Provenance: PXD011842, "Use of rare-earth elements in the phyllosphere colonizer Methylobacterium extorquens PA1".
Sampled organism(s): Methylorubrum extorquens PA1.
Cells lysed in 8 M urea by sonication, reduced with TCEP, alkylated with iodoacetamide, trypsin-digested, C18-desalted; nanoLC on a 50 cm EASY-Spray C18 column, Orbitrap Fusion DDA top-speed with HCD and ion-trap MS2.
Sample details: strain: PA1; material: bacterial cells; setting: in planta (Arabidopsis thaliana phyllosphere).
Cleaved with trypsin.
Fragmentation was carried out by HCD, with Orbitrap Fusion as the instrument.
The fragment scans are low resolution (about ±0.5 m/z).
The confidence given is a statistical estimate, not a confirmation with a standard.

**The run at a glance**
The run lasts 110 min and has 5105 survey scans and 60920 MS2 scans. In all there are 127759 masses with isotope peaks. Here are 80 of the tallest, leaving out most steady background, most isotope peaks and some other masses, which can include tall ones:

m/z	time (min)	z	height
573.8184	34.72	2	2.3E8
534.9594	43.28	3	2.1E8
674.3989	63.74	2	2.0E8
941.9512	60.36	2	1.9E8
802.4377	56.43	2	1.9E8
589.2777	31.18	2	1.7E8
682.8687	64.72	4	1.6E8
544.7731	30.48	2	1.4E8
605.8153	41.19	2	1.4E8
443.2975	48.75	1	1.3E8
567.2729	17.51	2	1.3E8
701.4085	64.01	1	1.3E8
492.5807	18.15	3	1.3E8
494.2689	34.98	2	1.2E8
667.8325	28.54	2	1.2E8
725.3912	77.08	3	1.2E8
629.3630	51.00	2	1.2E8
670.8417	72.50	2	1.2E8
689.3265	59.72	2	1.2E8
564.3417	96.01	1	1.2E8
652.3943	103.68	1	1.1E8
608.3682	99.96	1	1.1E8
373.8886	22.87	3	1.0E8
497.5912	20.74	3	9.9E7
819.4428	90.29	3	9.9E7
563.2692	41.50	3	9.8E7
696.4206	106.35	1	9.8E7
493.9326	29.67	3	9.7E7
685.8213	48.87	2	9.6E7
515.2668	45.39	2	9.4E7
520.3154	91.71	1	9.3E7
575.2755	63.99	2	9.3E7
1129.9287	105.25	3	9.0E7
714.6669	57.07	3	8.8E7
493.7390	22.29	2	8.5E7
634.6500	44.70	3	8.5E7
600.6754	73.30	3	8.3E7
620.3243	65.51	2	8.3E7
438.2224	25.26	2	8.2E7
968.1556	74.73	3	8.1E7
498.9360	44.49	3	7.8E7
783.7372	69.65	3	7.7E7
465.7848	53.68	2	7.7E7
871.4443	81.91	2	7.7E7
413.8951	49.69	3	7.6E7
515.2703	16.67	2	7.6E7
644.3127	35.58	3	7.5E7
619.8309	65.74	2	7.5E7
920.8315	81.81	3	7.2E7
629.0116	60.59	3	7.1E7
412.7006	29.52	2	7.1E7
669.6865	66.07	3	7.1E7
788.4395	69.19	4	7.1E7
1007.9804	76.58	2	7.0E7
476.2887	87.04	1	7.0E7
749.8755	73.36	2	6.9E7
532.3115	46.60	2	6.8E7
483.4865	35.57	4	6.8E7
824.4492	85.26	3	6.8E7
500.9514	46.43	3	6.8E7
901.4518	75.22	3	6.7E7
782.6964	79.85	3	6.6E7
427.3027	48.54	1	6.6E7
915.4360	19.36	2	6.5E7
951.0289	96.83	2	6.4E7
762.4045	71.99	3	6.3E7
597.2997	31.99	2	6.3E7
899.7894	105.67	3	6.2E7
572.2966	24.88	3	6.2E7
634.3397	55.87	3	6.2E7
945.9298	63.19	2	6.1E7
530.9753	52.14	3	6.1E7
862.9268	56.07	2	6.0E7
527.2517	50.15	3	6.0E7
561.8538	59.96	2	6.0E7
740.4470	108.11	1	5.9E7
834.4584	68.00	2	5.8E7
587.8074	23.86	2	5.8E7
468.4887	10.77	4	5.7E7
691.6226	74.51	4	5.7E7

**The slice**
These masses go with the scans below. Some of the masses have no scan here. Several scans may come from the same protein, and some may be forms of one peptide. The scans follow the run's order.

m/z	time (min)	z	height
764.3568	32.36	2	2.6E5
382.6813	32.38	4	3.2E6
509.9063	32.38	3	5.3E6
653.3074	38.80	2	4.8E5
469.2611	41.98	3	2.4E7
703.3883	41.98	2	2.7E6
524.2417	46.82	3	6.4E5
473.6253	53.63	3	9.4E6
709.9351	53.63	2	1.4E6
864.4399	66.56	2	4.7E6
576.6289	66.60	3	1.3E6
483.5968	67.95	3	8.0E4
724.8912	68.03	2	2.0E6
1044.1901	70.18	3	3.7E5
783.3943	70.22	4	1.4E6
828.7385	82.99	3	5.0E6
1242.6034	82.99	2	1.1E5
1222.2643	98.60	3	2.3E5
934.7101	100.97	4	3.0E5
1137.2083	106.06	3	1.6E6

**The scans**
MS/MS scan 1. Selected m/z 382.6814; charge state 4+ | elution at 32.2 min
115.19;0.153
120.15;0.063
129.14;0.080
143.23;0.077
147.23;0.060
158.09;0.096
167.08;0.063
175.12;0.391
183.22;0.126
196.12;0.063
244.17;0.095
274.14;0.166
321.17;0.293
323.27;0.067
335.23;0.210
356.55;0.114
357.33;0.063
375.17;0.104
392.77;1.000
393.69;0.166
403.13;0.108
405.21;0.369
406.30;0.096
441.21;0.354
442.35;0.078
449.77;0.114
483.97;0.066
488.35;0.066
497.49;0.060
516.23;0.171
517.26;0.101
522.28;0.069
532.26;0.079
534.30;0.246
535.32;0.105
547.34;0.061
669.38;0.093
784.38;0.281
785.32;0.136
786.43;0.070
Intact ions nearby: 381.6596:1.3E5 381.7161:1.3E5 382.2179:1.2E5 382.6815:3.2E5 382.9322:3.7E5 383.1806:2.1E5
What each peak is: 158.09 -> y1-NH3; 175.12 -> y1; 274.14 -> y2; 335.23 -> b5²⁺; 375.17 -> a3; 392.77 -> b6²⁺; 403.13 -> b3; 405.21 -> y3; 406.30 -> y3 isotope; 441.21 -> b7²⁺; 516.23 -> y4-H2O; 532.26 -> b4; 534.30 -> y4; 535.32 -> y4 isotope; 669.38 -> b5; 784.38 -> b6; 785.32 -> b6 isotope
Sequence: MRDEHDPIEMVR
How sure: 0.99
Source protein: Pyruvate dehydrogenase E1 component subunit alpha (pdhA, B7KRB6, Methylorubrum extorquens)

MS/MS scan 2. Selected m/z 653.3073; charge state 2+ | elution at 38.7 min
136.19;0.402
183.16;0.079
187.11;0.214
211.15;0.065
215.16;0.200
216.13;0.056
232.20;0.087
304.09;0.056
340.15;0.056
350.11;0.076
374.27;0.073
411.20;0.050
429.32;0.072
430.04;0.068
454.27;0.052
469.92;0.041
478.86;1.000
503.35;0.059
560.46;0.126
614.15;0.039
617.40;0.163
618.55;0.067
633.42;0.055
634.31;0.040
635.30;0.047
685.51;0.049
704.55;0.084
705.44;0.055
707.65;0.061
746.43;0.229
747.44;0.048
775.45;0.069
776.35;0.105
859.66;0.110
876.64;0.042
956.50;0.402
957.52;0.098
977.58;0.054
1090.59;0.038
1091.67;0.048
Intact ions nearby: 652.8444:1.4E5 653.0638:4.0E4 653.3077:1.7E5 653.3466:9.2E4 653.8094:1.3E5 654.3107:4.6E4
What each peak is: 136.19 -> immonium Y; 187.11 -> b2; 215.16 -> y2-NH3; 232.20 -> y2; 350.11 -> b3; 374.27 -> y4; 429.32 -> b4-H2O; 478.86 -> y9²⁺; 503.35 -> y5; 560.46 -> b5 or y10²⁺; 617.40 -> y6; 618.55 -> y6 isotope; 746.43 -> y7; 747.44 -> y7 isotope; 775.45 -> a7; 859.66 -> y8; 956.50 -> y9; 957.52 -> y9 isotope
Sequence: EGYPLENEAAGR
How sure: 0.99
Source protein: Photosynthetic reaction center subunit H (puhA, A0AAX3WH82, Methylorubrum extorquens)

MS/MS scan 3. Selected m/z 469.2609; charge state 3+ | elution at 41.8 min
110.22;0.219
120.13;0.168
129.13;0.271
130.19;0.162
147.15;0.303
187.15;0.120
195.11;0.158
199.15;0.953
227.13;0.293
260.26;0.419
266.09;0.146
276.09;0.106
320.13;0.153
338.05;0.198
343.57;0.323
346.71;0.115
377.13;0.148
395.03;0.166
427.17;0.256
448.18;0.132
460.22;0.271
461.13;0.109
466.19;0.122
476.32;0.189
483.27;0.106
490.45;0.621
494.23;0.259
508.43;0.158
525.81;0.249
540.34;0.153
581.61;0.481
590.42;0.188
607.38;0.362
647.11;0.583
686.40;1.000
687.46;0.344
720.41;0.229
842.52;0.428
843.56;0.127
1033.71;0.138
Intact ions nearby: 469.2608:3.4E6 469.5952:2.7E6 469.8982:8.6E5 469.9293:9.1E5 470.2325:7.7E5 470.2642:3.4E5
What each peak is: 110.22 -> immonium H; 129.13 -> y1-H2O; 147.15 -> y1; 195.11 -> y3²⁺; 199.15 -> a2; 227.13 -> b2; 260.26 -> y2; 343.57 -> y6²⁺; 427.17 -> b4; 460.22 -> y4; 461.13 -> y4 isotope; 490.45 -> y9²⁺; 525.81 -> y10²⁺; 590.42 -> y11²⁺; 647.11 -> y12²⁺; 686.40 -> y6; 687.46 -> y6 isotope; 720.41 -> b7; 842.52 -> y8; 843.56 -> y8 isotope
Sequence: LLEAHGVPEAELK
How sure: 0.99
Source protein: Pyruvate dehydrogenase E1 component subunit alpha (pdhA, B7KRB6, Methylorubrum extorquens)

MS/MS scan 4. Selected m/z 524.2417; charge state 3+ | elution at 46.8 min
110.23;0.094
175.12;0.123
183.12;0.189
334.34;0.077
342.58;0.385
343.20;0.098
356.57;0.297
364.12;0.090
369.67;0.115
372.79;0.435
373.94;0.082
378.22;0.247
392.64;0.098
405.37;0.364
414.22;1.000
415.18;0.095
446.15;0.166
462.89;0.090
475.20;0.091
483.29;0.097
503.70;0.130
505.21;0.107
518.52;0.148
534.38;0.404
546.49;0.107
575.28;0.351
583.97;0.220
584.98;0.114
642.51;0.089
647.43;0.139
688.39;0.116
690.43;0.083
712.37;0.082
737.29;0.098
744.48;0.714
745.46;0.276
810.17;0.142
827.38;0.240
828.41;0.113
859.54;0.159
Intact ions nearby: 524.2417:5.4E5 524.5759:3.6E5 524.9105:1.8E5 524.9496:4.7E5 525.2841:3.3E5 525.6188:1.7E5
Compared with scan 1, the neutral mass is about 43.01 Da heavier. Shared peaks include that scan's y3 and y4. Shifted by that mass, divided by the ion's charge: that scan's b3 to 446.15, b4 to 575.28, b5 to 712.37, b6 to 827.38, b6²⁺ to 414.22.
What each peak is: 110.23 -> immonium H; 175.12 -> b1 or y1; 372.79 -> y6²⁺; 405.37 -> y3; 414.22 -> b6²⁺; 446.15 -> b3; 462.89 -> b7²⁺; 518.52 -> p-H2O³⁺; 534.38 -> y4; 575.28 -> b4; 583.97 -> b9²⁺; 647.43 -> y5; 712.37 -> b5; 744.48 -> y6; 745.46 -> y6 isotope; 827.38 -> b6; 828.41 -> b6 isotope; 859.54 -> y7
Sequence: [Carbamyl]-MRDEHDPIEMVR
How sure: 0.80
Source protein: Pyruvate dehydrogenase E1 component subunit alpha (pdhA, B7KRB6, Methylorubrum extorquens), if the peptide is right

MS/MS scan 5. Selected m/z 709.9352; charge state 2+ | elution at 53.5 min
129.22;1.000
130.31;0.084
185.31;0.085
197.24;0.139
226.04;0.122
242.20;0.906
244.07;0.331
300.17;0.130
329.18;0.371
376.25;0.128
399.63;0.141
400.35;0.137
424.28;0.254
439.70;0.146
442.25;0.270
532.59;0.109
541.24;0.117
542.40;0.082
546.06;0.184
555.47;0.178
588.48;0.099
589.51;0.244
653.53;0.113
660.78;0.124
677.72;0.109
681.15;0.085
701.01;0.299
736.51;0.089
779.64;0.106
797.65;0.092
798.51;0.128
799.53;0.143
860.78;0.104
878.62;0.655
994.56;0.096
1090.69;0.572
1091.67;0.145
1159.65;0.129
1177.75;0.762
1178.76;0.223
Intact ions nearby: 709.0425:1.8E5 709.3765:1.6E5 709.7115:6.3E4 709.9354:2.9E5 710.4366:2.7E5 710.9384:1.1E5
What each peak is: 129.22 -> y1-H2O; 242.20 -> b2; 244.07 -> y2; 329.18 -> b3; 376.25 -> b7²⁺; 424.28 -> y4-H2O; 442.25 -> y4; 541.24 -> b5; 546.06 -> y10²⁺; 555.47 -> y5; 588.48 -> b11²⁺; 589.51 -> y11²⁺; 653.53 -> y12²⁺; 701.01 -> p-H2O²⁺; 878.62 -> y8; 1090.69 -> y10; 1091.67 -> y10 isotope; 1159.65 -> y11-H2O; 1177.75 -> y11; 1178.76 -> y11 isotope
Sequence: LKSPDPILIPTPK
How sure: 0.99
Source protein: Photosynthetic reaction center subunit H (puhA, A0AAX3WH82, Methylorubrum extorquens)

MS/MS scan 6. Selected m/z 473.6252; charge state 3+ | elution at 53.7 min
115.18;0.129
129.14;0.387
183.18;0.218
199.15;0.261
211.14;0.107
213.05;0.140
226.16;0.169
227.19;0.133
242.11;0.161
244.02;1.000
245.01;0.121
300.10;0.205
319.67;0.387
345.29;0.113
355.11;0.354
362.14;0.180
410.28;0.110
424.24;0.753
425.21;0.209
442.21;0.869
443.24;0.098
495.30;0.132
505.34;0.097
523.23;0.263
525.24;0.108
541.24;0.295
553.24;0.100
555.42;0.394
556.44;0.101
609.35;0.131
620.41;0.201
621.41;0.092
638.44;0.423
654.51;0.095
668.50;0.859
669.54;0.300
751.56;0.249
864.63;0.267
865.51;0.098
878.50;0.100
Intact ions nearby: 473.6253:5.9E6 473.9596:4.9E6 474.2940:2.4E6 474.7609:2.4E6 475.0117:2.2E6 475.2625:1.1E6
Same neutral mass as scan 5, at another charge and at about the same time. The peaks in common include scan 5's b2, b5, y2, y4, y5 and y8.
What each peak is: 129.14 -> y1-H2O; 226.16 -> y2-H2O; 242.11 -> b2; 244.02 -> y2; 319.67 -> b6²⁺; 345.29 -> y3; 442.21 -> y4; 443.24 -> y4 isotope; 541.24 -> b5; 555.42 -> y5; 556.44 -> y5 isotope; 620.41 -> b6-H2O; 621.41 -> b6-H2O isotope; 638.44 -> b6; 668.50 -> y6; 669.54 -> y6 isotope; 751.56 -> b7; 864.63 -> b8; 865.51 -> b8 isotope; 878.50 -> y8
Sequence: LKSPDPILIPTPK
How sure: 0.99
Source protein: Photosynthetic reaction center subunit H (puhA, A0AAX3WH82, Methylorubrum extorquens)

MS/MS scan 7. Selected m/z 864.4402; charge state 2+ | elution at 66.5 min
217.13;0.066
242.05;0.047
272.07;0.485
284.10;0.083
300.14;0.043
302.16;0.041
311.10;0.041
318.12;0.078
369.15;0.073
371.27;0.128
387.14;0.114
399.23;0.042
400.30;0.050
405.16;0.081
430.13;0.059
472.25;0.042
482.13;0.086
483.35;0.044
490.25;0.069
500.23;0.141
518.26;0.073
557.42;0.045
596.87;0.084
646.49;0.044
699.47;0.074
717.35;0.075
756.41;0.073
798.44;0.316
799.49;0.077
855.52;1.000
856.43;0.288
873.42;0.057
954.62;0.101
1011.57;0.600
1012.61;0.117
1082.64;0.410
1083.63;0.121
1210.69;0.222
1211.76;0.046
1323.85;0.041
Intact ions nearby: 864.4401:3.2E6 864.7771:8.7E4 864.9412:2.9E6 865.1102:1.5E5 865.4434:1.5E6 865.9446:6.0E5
What each peak is: 217.13 -> b2; 272.07 -> y2; 300.14 -> b3-H2O; 318.12 -> b3; 371.27 -> y3; 387.14 -> b4-H2O; 405.16 -> b4; 490.25 -> a5; 500.23 -> b5-H2O; 518.26 -> b5; 557.42 -> y4; 596.87 -> y12-H2O²⁺; 646.49 -> b6; 699.47 -> b7-H2O; 717.35 -> b7; 798.44 -> y7; 799.49 -> y7 isotope; 873.42 -> b9; 954.62 -> y9; 1011.57 -> y10; 1012.61 -> y10 isotope; 1082.64 -> y11; 1083.63 -> y11 isotope; 1210.69 -> y12; 1211.76 -> y12 isotope; 1323.85 -> y13
Sequence: TDTSLQAGVGPGSWVPR
How sure: 0.99
Source protein: a variant or close relative of Photosynthetic reaction center subunit H (puhA, A0AAX3WH82, Methylorubrum extorquens)

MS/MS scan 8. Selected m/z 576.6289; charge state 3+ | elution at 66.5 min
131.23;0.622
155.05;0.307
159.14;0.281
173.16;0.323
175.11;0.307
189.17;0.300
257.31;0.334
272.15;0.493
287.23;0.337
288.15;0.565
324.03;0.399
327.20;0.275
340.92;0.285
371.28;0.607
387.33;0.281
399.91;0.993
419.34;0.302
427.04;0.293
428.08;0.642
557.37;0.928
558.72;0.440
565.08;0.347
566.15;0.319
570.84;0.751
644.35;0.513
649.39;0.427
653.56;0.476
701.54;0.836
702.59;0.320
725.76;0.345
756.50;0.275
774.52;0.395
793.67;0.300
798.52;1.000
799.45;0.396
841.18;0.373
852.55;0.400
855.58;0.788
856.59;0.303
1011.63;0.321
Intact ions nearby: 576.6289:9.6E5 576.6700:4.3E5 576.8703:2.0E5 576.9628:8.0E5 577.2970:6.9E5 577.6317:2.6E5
Same neutral mass as scan 7, at another charge and at about the same time. Shared peaks include scan 7's y2, y3, y4, y7 and y10.
What each peak is: 159.14 -> immonium W; 175.11 -> y1; 189.17 -> a2; 272.15 -> y2; 371.28 -> y3; 387.33 -> b4-H2O; 557.37 -> y4; 570.84 -> p-H2O³⁺; 644.35 -> y5; 701.54 -> y6; 702.59 -> y6 isotope; 756.50 -> y15²⁺; 774.52 -> b8; 798.52 -> y7; 799.45 -> y7 isotope; 855.58 -> y8; 856.59 -> y8 isotope; 1011.63 -> y10
Sequence: TDTSLQAGVGPGSWVPR
How sure: 0.99
Source protein: a variant or close relative of Photosynthetic reaction center subunit H (puhA, A0AAX3WH82, Methylorubrum extorquens)

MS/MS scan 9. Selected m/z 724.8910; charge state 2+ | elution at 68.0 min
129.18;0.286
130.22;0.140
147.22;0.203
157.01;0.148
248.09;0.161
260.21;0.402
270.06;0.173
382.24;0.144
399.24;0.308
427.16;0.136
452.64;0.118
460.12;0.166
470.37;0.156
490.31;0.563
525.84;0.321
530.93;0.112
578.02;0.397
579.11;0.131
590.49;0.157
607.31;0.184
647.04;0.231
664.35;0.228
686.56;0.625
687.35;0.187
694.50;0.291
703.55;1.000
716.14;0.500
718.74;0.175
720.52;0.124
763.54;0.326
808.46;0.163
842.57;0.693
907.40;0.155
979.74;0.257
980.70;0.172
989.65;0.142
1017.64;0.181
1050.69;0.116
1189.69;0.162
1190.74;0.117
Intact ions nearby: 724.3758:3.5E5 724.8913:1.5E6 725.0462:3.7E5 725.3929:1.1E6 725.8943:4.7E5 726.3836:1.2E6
Relative to scan 3, this peptide measures about 43.01 Da heavier. The peaks in common include that scan's y2, y4, y6, y8, y9²⁺, y10²⁺, y11²⁺ and y12²⁺. Moved by the same mass: scan 3's b2 to 270.06, b4 to 470.37, b7 to 763.54.
What each peak is: 129.18 -> a1 or y1-H2O; 147.22 -> y1; 157.01 -> b1; 260.21 -> y2; 270.06 -> b2; 382.24 -> b7²⁺ or b3-NH3; 399.24 -> b3; 460.12 -> y4; 470.37 -> b4; 490.31 -> y9²⁺; 525.84 -> y10²⁺; 530.93 -> b10²⁺; 590.49 -> y11²⁺; 607.31 -> b5; 647.04 -> y12²⁺; 664.35 -> b6; 686.56 -> y6; 716.14 -> p-H2O²⁺; 763.54 -> b7; 842.57 -> y8; 979.74 -> y9; 980.70 -> y9 isotope; 989.65 -> b9; 1050.69 -> y10; 1189.69 -> b11; 1190.74 -> b11 isotope
Sequence: [Carbamyl]-LLEAHGVPEAELK
How sure: 0.85
Source protein: Pyruvate dehydrogenase E1 component subunit alpha (pdhA, B7KRB6, Methylorubrum extorquens)

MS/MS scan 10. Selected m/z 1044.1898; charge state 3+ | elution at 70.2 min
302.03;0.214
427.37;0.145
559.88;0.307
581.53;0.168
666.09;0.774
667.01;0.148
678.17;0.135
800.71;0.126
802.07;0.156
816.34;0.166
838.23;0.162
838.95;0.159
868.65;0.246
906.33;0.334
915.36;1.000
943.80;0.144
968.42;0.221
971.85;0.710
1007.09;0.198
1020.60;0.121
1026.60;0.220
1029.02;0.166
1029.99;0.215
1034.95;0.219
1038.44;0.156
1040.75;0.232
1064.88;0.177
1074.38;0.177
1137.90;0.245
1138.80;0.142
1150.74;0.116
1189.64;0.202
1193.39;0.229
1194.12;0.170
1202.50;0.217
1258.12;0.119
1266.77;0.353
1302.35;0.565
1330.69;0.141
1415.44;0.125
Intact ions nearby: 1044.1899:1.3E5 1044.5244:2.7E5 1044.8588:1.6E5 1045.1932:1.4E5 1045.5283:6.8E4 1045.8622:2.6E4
What each peak is: 302.03 -> b3; 559.88 -> y9²⁺; 666.09 -> y11²⁺; 838.23 -> b8-H2O or y14²⁺; 868.65 -> y23³⁺; 906.33 -> y24³⁺; 915.36 -> y16²⁺; 971.85 -> y17²⁺; 1007.09 -> b19²⁺; 1029.02 -> y18²⁺; 1038.44 -> p-H2O³⁺; 1064.88 -> y19²⁺; 1074.38 -> b10; 1137.90 -> y20²⁺; 1150.74 -> b22²⁺; 1189.64 -> b11; 1202.50 -> y21²⁺; 1266.77 -> y22²⁺; 1302.35 -> y23²⁺ or b12; 1330.69 -> y11; 1415.44 -> y25²⁺
Sequence: TEALLAEQFADIPGTKDPDSVTLREEER
How sure: 0.90
Source protein: a variant or close relative of Photosynthetic reaction center subunit H (puhA, A0AAX3WH82, Methylorubrum extorquens)

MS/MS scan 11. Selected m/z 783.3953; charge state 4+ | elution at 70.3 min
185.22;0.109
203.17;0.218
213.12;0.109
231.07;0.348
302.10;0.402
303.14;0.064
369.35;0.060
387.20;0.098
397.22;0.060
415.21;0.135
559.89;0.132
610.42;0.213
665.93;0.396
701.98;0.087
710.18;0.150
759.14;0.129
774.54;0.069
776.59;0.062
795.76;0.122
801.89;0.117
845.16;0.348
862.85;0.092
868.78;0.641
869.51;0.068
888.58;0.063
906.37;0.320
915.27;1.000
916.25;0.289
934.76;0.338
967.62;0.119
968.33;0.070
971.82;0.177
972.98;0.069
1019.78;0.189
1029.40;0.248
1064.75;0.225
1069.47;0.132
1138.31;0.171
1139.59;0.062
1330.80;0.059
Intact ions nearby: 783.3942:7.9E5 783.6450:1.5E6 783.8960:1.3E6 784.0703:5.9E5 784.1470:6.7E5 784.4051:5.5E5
Same neutral mass as scan 10, in a different charge state and at about the same time. The peaks in common include scan 10's y11²⁺, y16²⁺, y17²⁺, y18²⁺, y19²⁺, y20²⁺, y23³⁺ and y24³⁺.
What each peak is: 203.17 -> a2; 213.12 -> b2-H2O; 231.07 -> b2; 302.10 -> b3; 387.20 -> a4; 397.22 -> b4-H2O; 415.21 -> b4; 559.89 -> y9²⁺; 610.42 -> y16³⁺; 665.93 -> y11²⁺; 710.18 -> y19³⁺ or b7-H2O; 759.14 -> y20³⁺; 801.89 -> y21³⁺; 845.16 -> y22³⁺; 868.78 -> y23³⁺; 906.37 -> y24³⁺; 915.27 -> y16²⁺; 967.62 -> y26³⁺; 971.82 -> y17²⁺; 1029.40 -> y18²⁺; 1064.75 -> y19²⁺; 1138.31 -> y20²⁺; 1330.80 -> y11
Sequence: TEALLAEQFADIPGTKDPDSVTLREEER
How sure: 0.90
Source protein: a variant or close relative of Photosynthetic reaction center subunit H (puhA, A0AAX3WH82, Methylorubrum extorquens)

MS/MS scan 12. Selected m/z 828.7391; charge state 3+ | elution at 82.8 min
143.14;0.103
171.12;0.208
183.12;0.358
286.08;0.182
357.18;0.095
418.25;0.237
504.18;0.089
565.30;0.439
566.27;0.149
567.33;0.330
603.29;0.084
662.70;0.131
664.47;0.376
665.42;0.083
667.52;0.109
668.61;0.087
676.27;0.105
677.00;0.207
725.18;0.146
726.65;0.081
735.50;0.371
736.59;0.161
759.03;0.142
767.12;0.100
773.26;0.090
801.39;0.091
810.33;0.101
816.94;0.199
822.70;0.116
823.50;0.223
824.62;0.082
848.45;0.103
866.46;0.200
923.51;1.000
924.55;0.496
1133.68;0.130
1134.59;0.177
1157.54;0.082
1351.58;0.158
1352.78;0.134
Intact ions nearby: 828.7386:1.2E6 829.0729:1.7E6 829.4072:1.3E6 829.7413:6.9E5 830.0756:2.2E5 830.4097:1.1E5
What each peak is: 143.14 -> a2; 171.12 -> b2; 286.08 -> b3; 357.18 -> b4; 418.25 -> y4; 504.18 -> b5; 565.30 -> y5; 566.27 -> y5 isotope; 567.33 -> y11²⁺; 603.29 -> b6; 664.47 -> y6; 665.42 -> y6 isotope; 667.52 -> b13-H2O²⁺; 676.27 -> b13²⁺; 725.18 -> b14²⁺; 735.50 -> y7; 736.59 -> y7 isotope; 759.03 -> y15²⁺; 810.33 -> b16²⁺; 823.50 -> y16²⁺; 848.45 -> y8-H2O; 866.46 -> y8; 923.51 -> y9; 924.55 -> y9 isotope; 1133.68 -> y11; 1157.54 -> y22²⁺; 1351.58 -> b13
Sequence: VADAFVVHEDGPNPIGMAVFGADR
How sure: 0.99
Source protein: Photosynthetic reaction center subunit H (puhA, A0AAX3WH82, Methylorubrum extorquens)

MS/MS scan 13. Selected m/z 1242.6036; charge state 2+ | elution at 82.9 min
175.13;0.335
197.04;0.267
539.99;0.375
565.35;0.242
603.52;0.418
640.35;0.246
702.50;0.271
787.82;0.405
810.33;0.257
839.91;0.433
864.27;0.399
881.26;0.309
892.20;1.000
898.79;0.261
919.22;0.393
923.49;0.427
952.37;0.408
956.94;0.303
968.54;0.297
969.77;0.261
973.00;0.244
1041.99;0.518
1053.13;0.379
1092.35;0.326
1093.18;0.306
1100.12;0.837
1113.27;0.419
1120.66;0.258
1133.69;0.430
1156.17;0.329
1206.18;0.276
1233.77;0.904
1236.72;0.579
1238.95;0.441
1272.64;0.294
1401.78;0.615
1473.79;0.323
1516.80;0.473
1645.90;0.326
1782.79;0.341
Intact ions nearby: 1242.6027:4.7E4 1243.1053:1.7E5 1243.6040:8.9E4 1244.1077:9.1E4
Same neutral mass as scan 12, at another charge and at about the same time. Shared peaks include scan 12's b6, b16²⁺, y5, y9 and y11.
What each peak is: 175.13 -> y1; 565.35 -> y5; 603.52 -> b6; 702.50 -> b7; 810.33 -> b16²⁺; 892.20 -> y17²⁺; 923.49 -> y9; 968.54 -> b9; 1100.12 -> y21²⁺; 1133.69 -> y11; 1233.77 -> p-H2O²⁺; 1401.78 -> y14; 1516.80 -> y15; 1645.90 -> y16; 1782.79 -> y17
Sequence: VADAFVVHEDGPNPIGMAVFGADR
How sure: 0.90
Source protein: Photosynthetic reaction center subunit H (puhA, A0AAX3WH82, Methylorubrum extorquens)

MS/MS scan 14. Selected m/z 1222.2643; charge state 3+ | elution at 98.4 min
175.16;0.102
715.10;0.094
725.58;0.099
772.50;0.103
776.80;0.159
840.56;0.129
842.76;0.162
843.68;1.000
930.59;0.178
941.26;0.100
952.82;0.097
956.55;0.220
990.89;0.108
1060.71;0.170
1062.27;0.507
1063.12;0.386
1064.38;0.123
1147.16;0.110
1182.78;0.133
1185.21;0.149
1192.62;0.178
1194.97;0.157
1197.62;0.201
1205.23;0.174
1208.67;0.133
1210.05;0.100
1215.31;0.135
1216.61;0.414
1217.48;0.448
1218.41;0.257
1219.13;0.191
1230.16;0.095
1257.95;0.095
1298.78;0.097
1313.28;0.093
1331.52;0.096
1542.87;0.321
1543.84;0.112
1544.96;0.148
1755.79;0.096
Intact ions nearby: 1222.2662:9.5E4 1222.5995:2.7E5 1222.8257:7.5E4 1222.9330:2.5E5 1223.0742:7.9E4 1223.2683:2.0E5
What each peak is: 175.16 -> y1; 840.56 -> b7; 842.76 -> b15²⁺; 930.59 -> y8; 990.89 -> y17²⁺; 1062.27 -> b19²⁺; 1216.61 -> p-H2O³⁺; 1331.52 -> b12; 1542.87 -> y13; 1543.84 -> y13 isotope
Sequence: VREIVNESADFATHDPEPDPSELWTDILLEAR
How sure: 0.60
Source protein: Pyruvate dehydrogenase E1 component subunit alpha (pdhA, B7KRB6, Methylorubrum extorquens), if the peptide is right

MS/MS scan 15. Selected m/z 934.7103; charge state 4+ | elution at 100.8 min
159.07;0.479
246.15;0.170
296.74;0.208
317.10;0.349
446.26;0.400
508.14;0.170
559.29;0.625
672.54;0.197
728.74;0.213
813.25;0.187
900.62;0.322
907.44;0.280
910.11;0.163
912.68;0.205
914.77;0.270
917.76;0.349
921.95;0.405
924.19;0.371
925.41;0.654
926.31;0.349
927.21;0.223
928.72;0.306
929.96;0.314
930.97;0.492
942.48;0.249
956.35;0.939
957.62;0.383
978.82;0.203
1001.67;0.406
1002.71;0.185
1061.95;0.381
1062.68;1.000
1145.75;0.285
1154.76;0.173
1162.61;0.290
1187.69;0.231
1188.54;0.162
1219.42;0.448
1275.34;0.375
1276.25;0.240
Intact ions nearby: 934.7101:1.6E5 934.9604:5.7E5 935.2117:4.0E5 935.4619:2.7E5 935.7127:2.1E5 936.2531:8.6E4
What each peak is: 159.07 -> immonium W; 246.15 -> y2; 317.10 -> y3; 446.26 -> y4; 559.29 -> y5; 672.54 -> y6; 900.62 -> y8; 912.68 -> b24³⁺; 956.35 -> b17²⁺; 1001.67 -> y9; 1002.71 -> y9 isotope; 1061.95 -> b19²⁺; 1187.69 -> y10; 1188.54 -> y10 isotope; 1275.34 -> b23²⁺
Sequence: VREIVNESADFATHDPEPDPSELWTDILLEARA
How sure: 0.90
Source protein: Pyruvate dehydrogenase E1 component subunit alpha (pdhA, B7KRB6, Methylorubrum extorquens)

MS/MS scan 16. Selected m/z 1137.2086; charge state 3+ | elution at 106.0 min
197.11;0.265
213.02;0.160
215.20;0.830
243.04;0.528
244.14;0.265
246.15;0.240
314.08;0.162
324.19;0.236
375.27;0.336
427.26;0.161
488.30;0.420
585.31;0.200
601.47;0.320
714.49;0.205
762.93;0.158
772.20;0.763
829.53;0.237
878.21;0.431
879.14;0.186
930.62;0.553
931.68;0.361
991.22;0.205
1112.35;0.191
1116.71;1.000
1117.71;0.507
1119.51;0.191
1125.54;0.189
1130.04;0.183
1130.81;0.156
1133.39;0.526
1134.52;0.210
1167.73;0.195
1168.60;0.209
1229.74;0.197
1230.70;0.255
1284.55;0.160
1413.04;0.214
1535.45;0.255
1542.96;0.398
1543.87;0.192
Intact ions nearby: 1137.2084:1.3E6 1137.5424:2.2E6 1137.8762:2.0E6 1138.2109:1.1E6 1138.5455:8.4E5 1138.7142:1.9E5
What each peak is: 215.20 -> a2; 243.04 -> b2; 246.15 -> y2; 324.19 -> b3-H2O; 375.27 -> y3; 488.30 -> y4; 585.31 -> b5; 601.47 -> y5; 714.49 -> y6; 772.20 -> y13²⁺; 829.53 -> y7; 878.21 -> y15²⁺; 930.62 -> y8; 931.68 -> y8 isotope; 991.22 -> y17²⁺; 1116.71 -> y9; 1117.71 -> y9 isotope; 1167.73 -> y20²⁺; 1229.74 -> y10; 1413.04 -> y25²⁺; 1542.96 -> y13; 1543.87 -> y13 isotope
Sequence: EIVNESADFATHDPEPDPSELWTDILLEAR
How sure: 0.99
Source protein: Pyruvate dehydrogenase E1 component subunit alpha (pdhA, B7KRB6, Methylorubrum extorquens)

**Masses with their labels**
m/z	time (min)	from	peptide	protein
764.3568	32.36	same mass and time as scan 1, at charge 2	MRDEHDPIEMVR	pdhA
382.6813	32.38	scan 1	MRDEHDPIEMVR	pdhA
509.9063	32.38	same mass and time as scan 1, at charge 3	MRDEHDPIEMVR	pdhA
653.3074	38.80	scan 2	EGYPLENEAAGR	puhA
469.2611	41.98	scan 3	LLEAHGVPEAELK	pdhA
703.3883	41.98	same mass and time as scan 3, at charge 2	LLEAHGVPEAELK	pdhA
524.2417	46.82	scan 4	[Carbamyl]-MRDEHDPIEMVR (uncertain)	pdhA, if the peptide is right
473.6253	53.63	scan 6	LKSPDPILIPTPK	puhA
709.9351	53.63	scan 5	LKSPDPILIPTPK	puhA
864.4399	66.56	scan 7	TDTSLQAGVGPGSWVPR	a variant or close relative of puhA
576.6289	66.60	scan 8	TDTSLQAGVGPGSWVPR	a variant or close relative of puhA
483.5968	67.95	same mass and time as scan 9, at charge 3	[Carbamyl]-LLEAHGVPEAELK	pdhA
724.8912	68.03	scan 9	[Carbamyl]-LLEAHGVPEAELK	pdhA
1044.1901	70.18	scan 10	TEALLAEQFADIPGTKDPDSVTLREEER	a variant or close relative of puhA
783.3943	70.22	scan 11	TEALLAEQFADIPGTKDPDSVTLREEER	a variant or close relative of puhA
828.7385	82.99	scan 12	VADAFVVHEDGPNPIGMAVFGADR	puhA
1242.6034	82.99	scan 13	VADAFVVHEDGPNPIGMAVFGADR	puhA
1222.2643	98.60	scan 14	VREIVNESADFATHDPEPDPSELWTDILLEAR (uncertain)	pdhA, if the peptide is right
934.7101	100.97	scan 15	VREIVNESADFATHDPEPDPSELWTDILLEARA	pdhA
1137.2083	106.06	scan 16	EIVNESADFATHDPEPDPSELWTDILLEAR	pdhA

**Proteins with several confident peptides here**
- Scans 1, 3, 9, 15 and 16: 4 peptides of Pyruvate dehydrogenase E1 component subunit alpha (pdhA, B7KRB6, Methylorubrum extorquens). These scans cover residues 285-296, 299-311 and 317-349 of its 349 residues. Scans 4 and 14 may belong here too.
- Scans 2, 5, 6, 7, 8, 10, 11, 12 and 13: 5 peptides of Photosynthetic reaction center subunit H (puhA, A0AAX3WH82, Methylorubrum extorquens) or of its close relatives.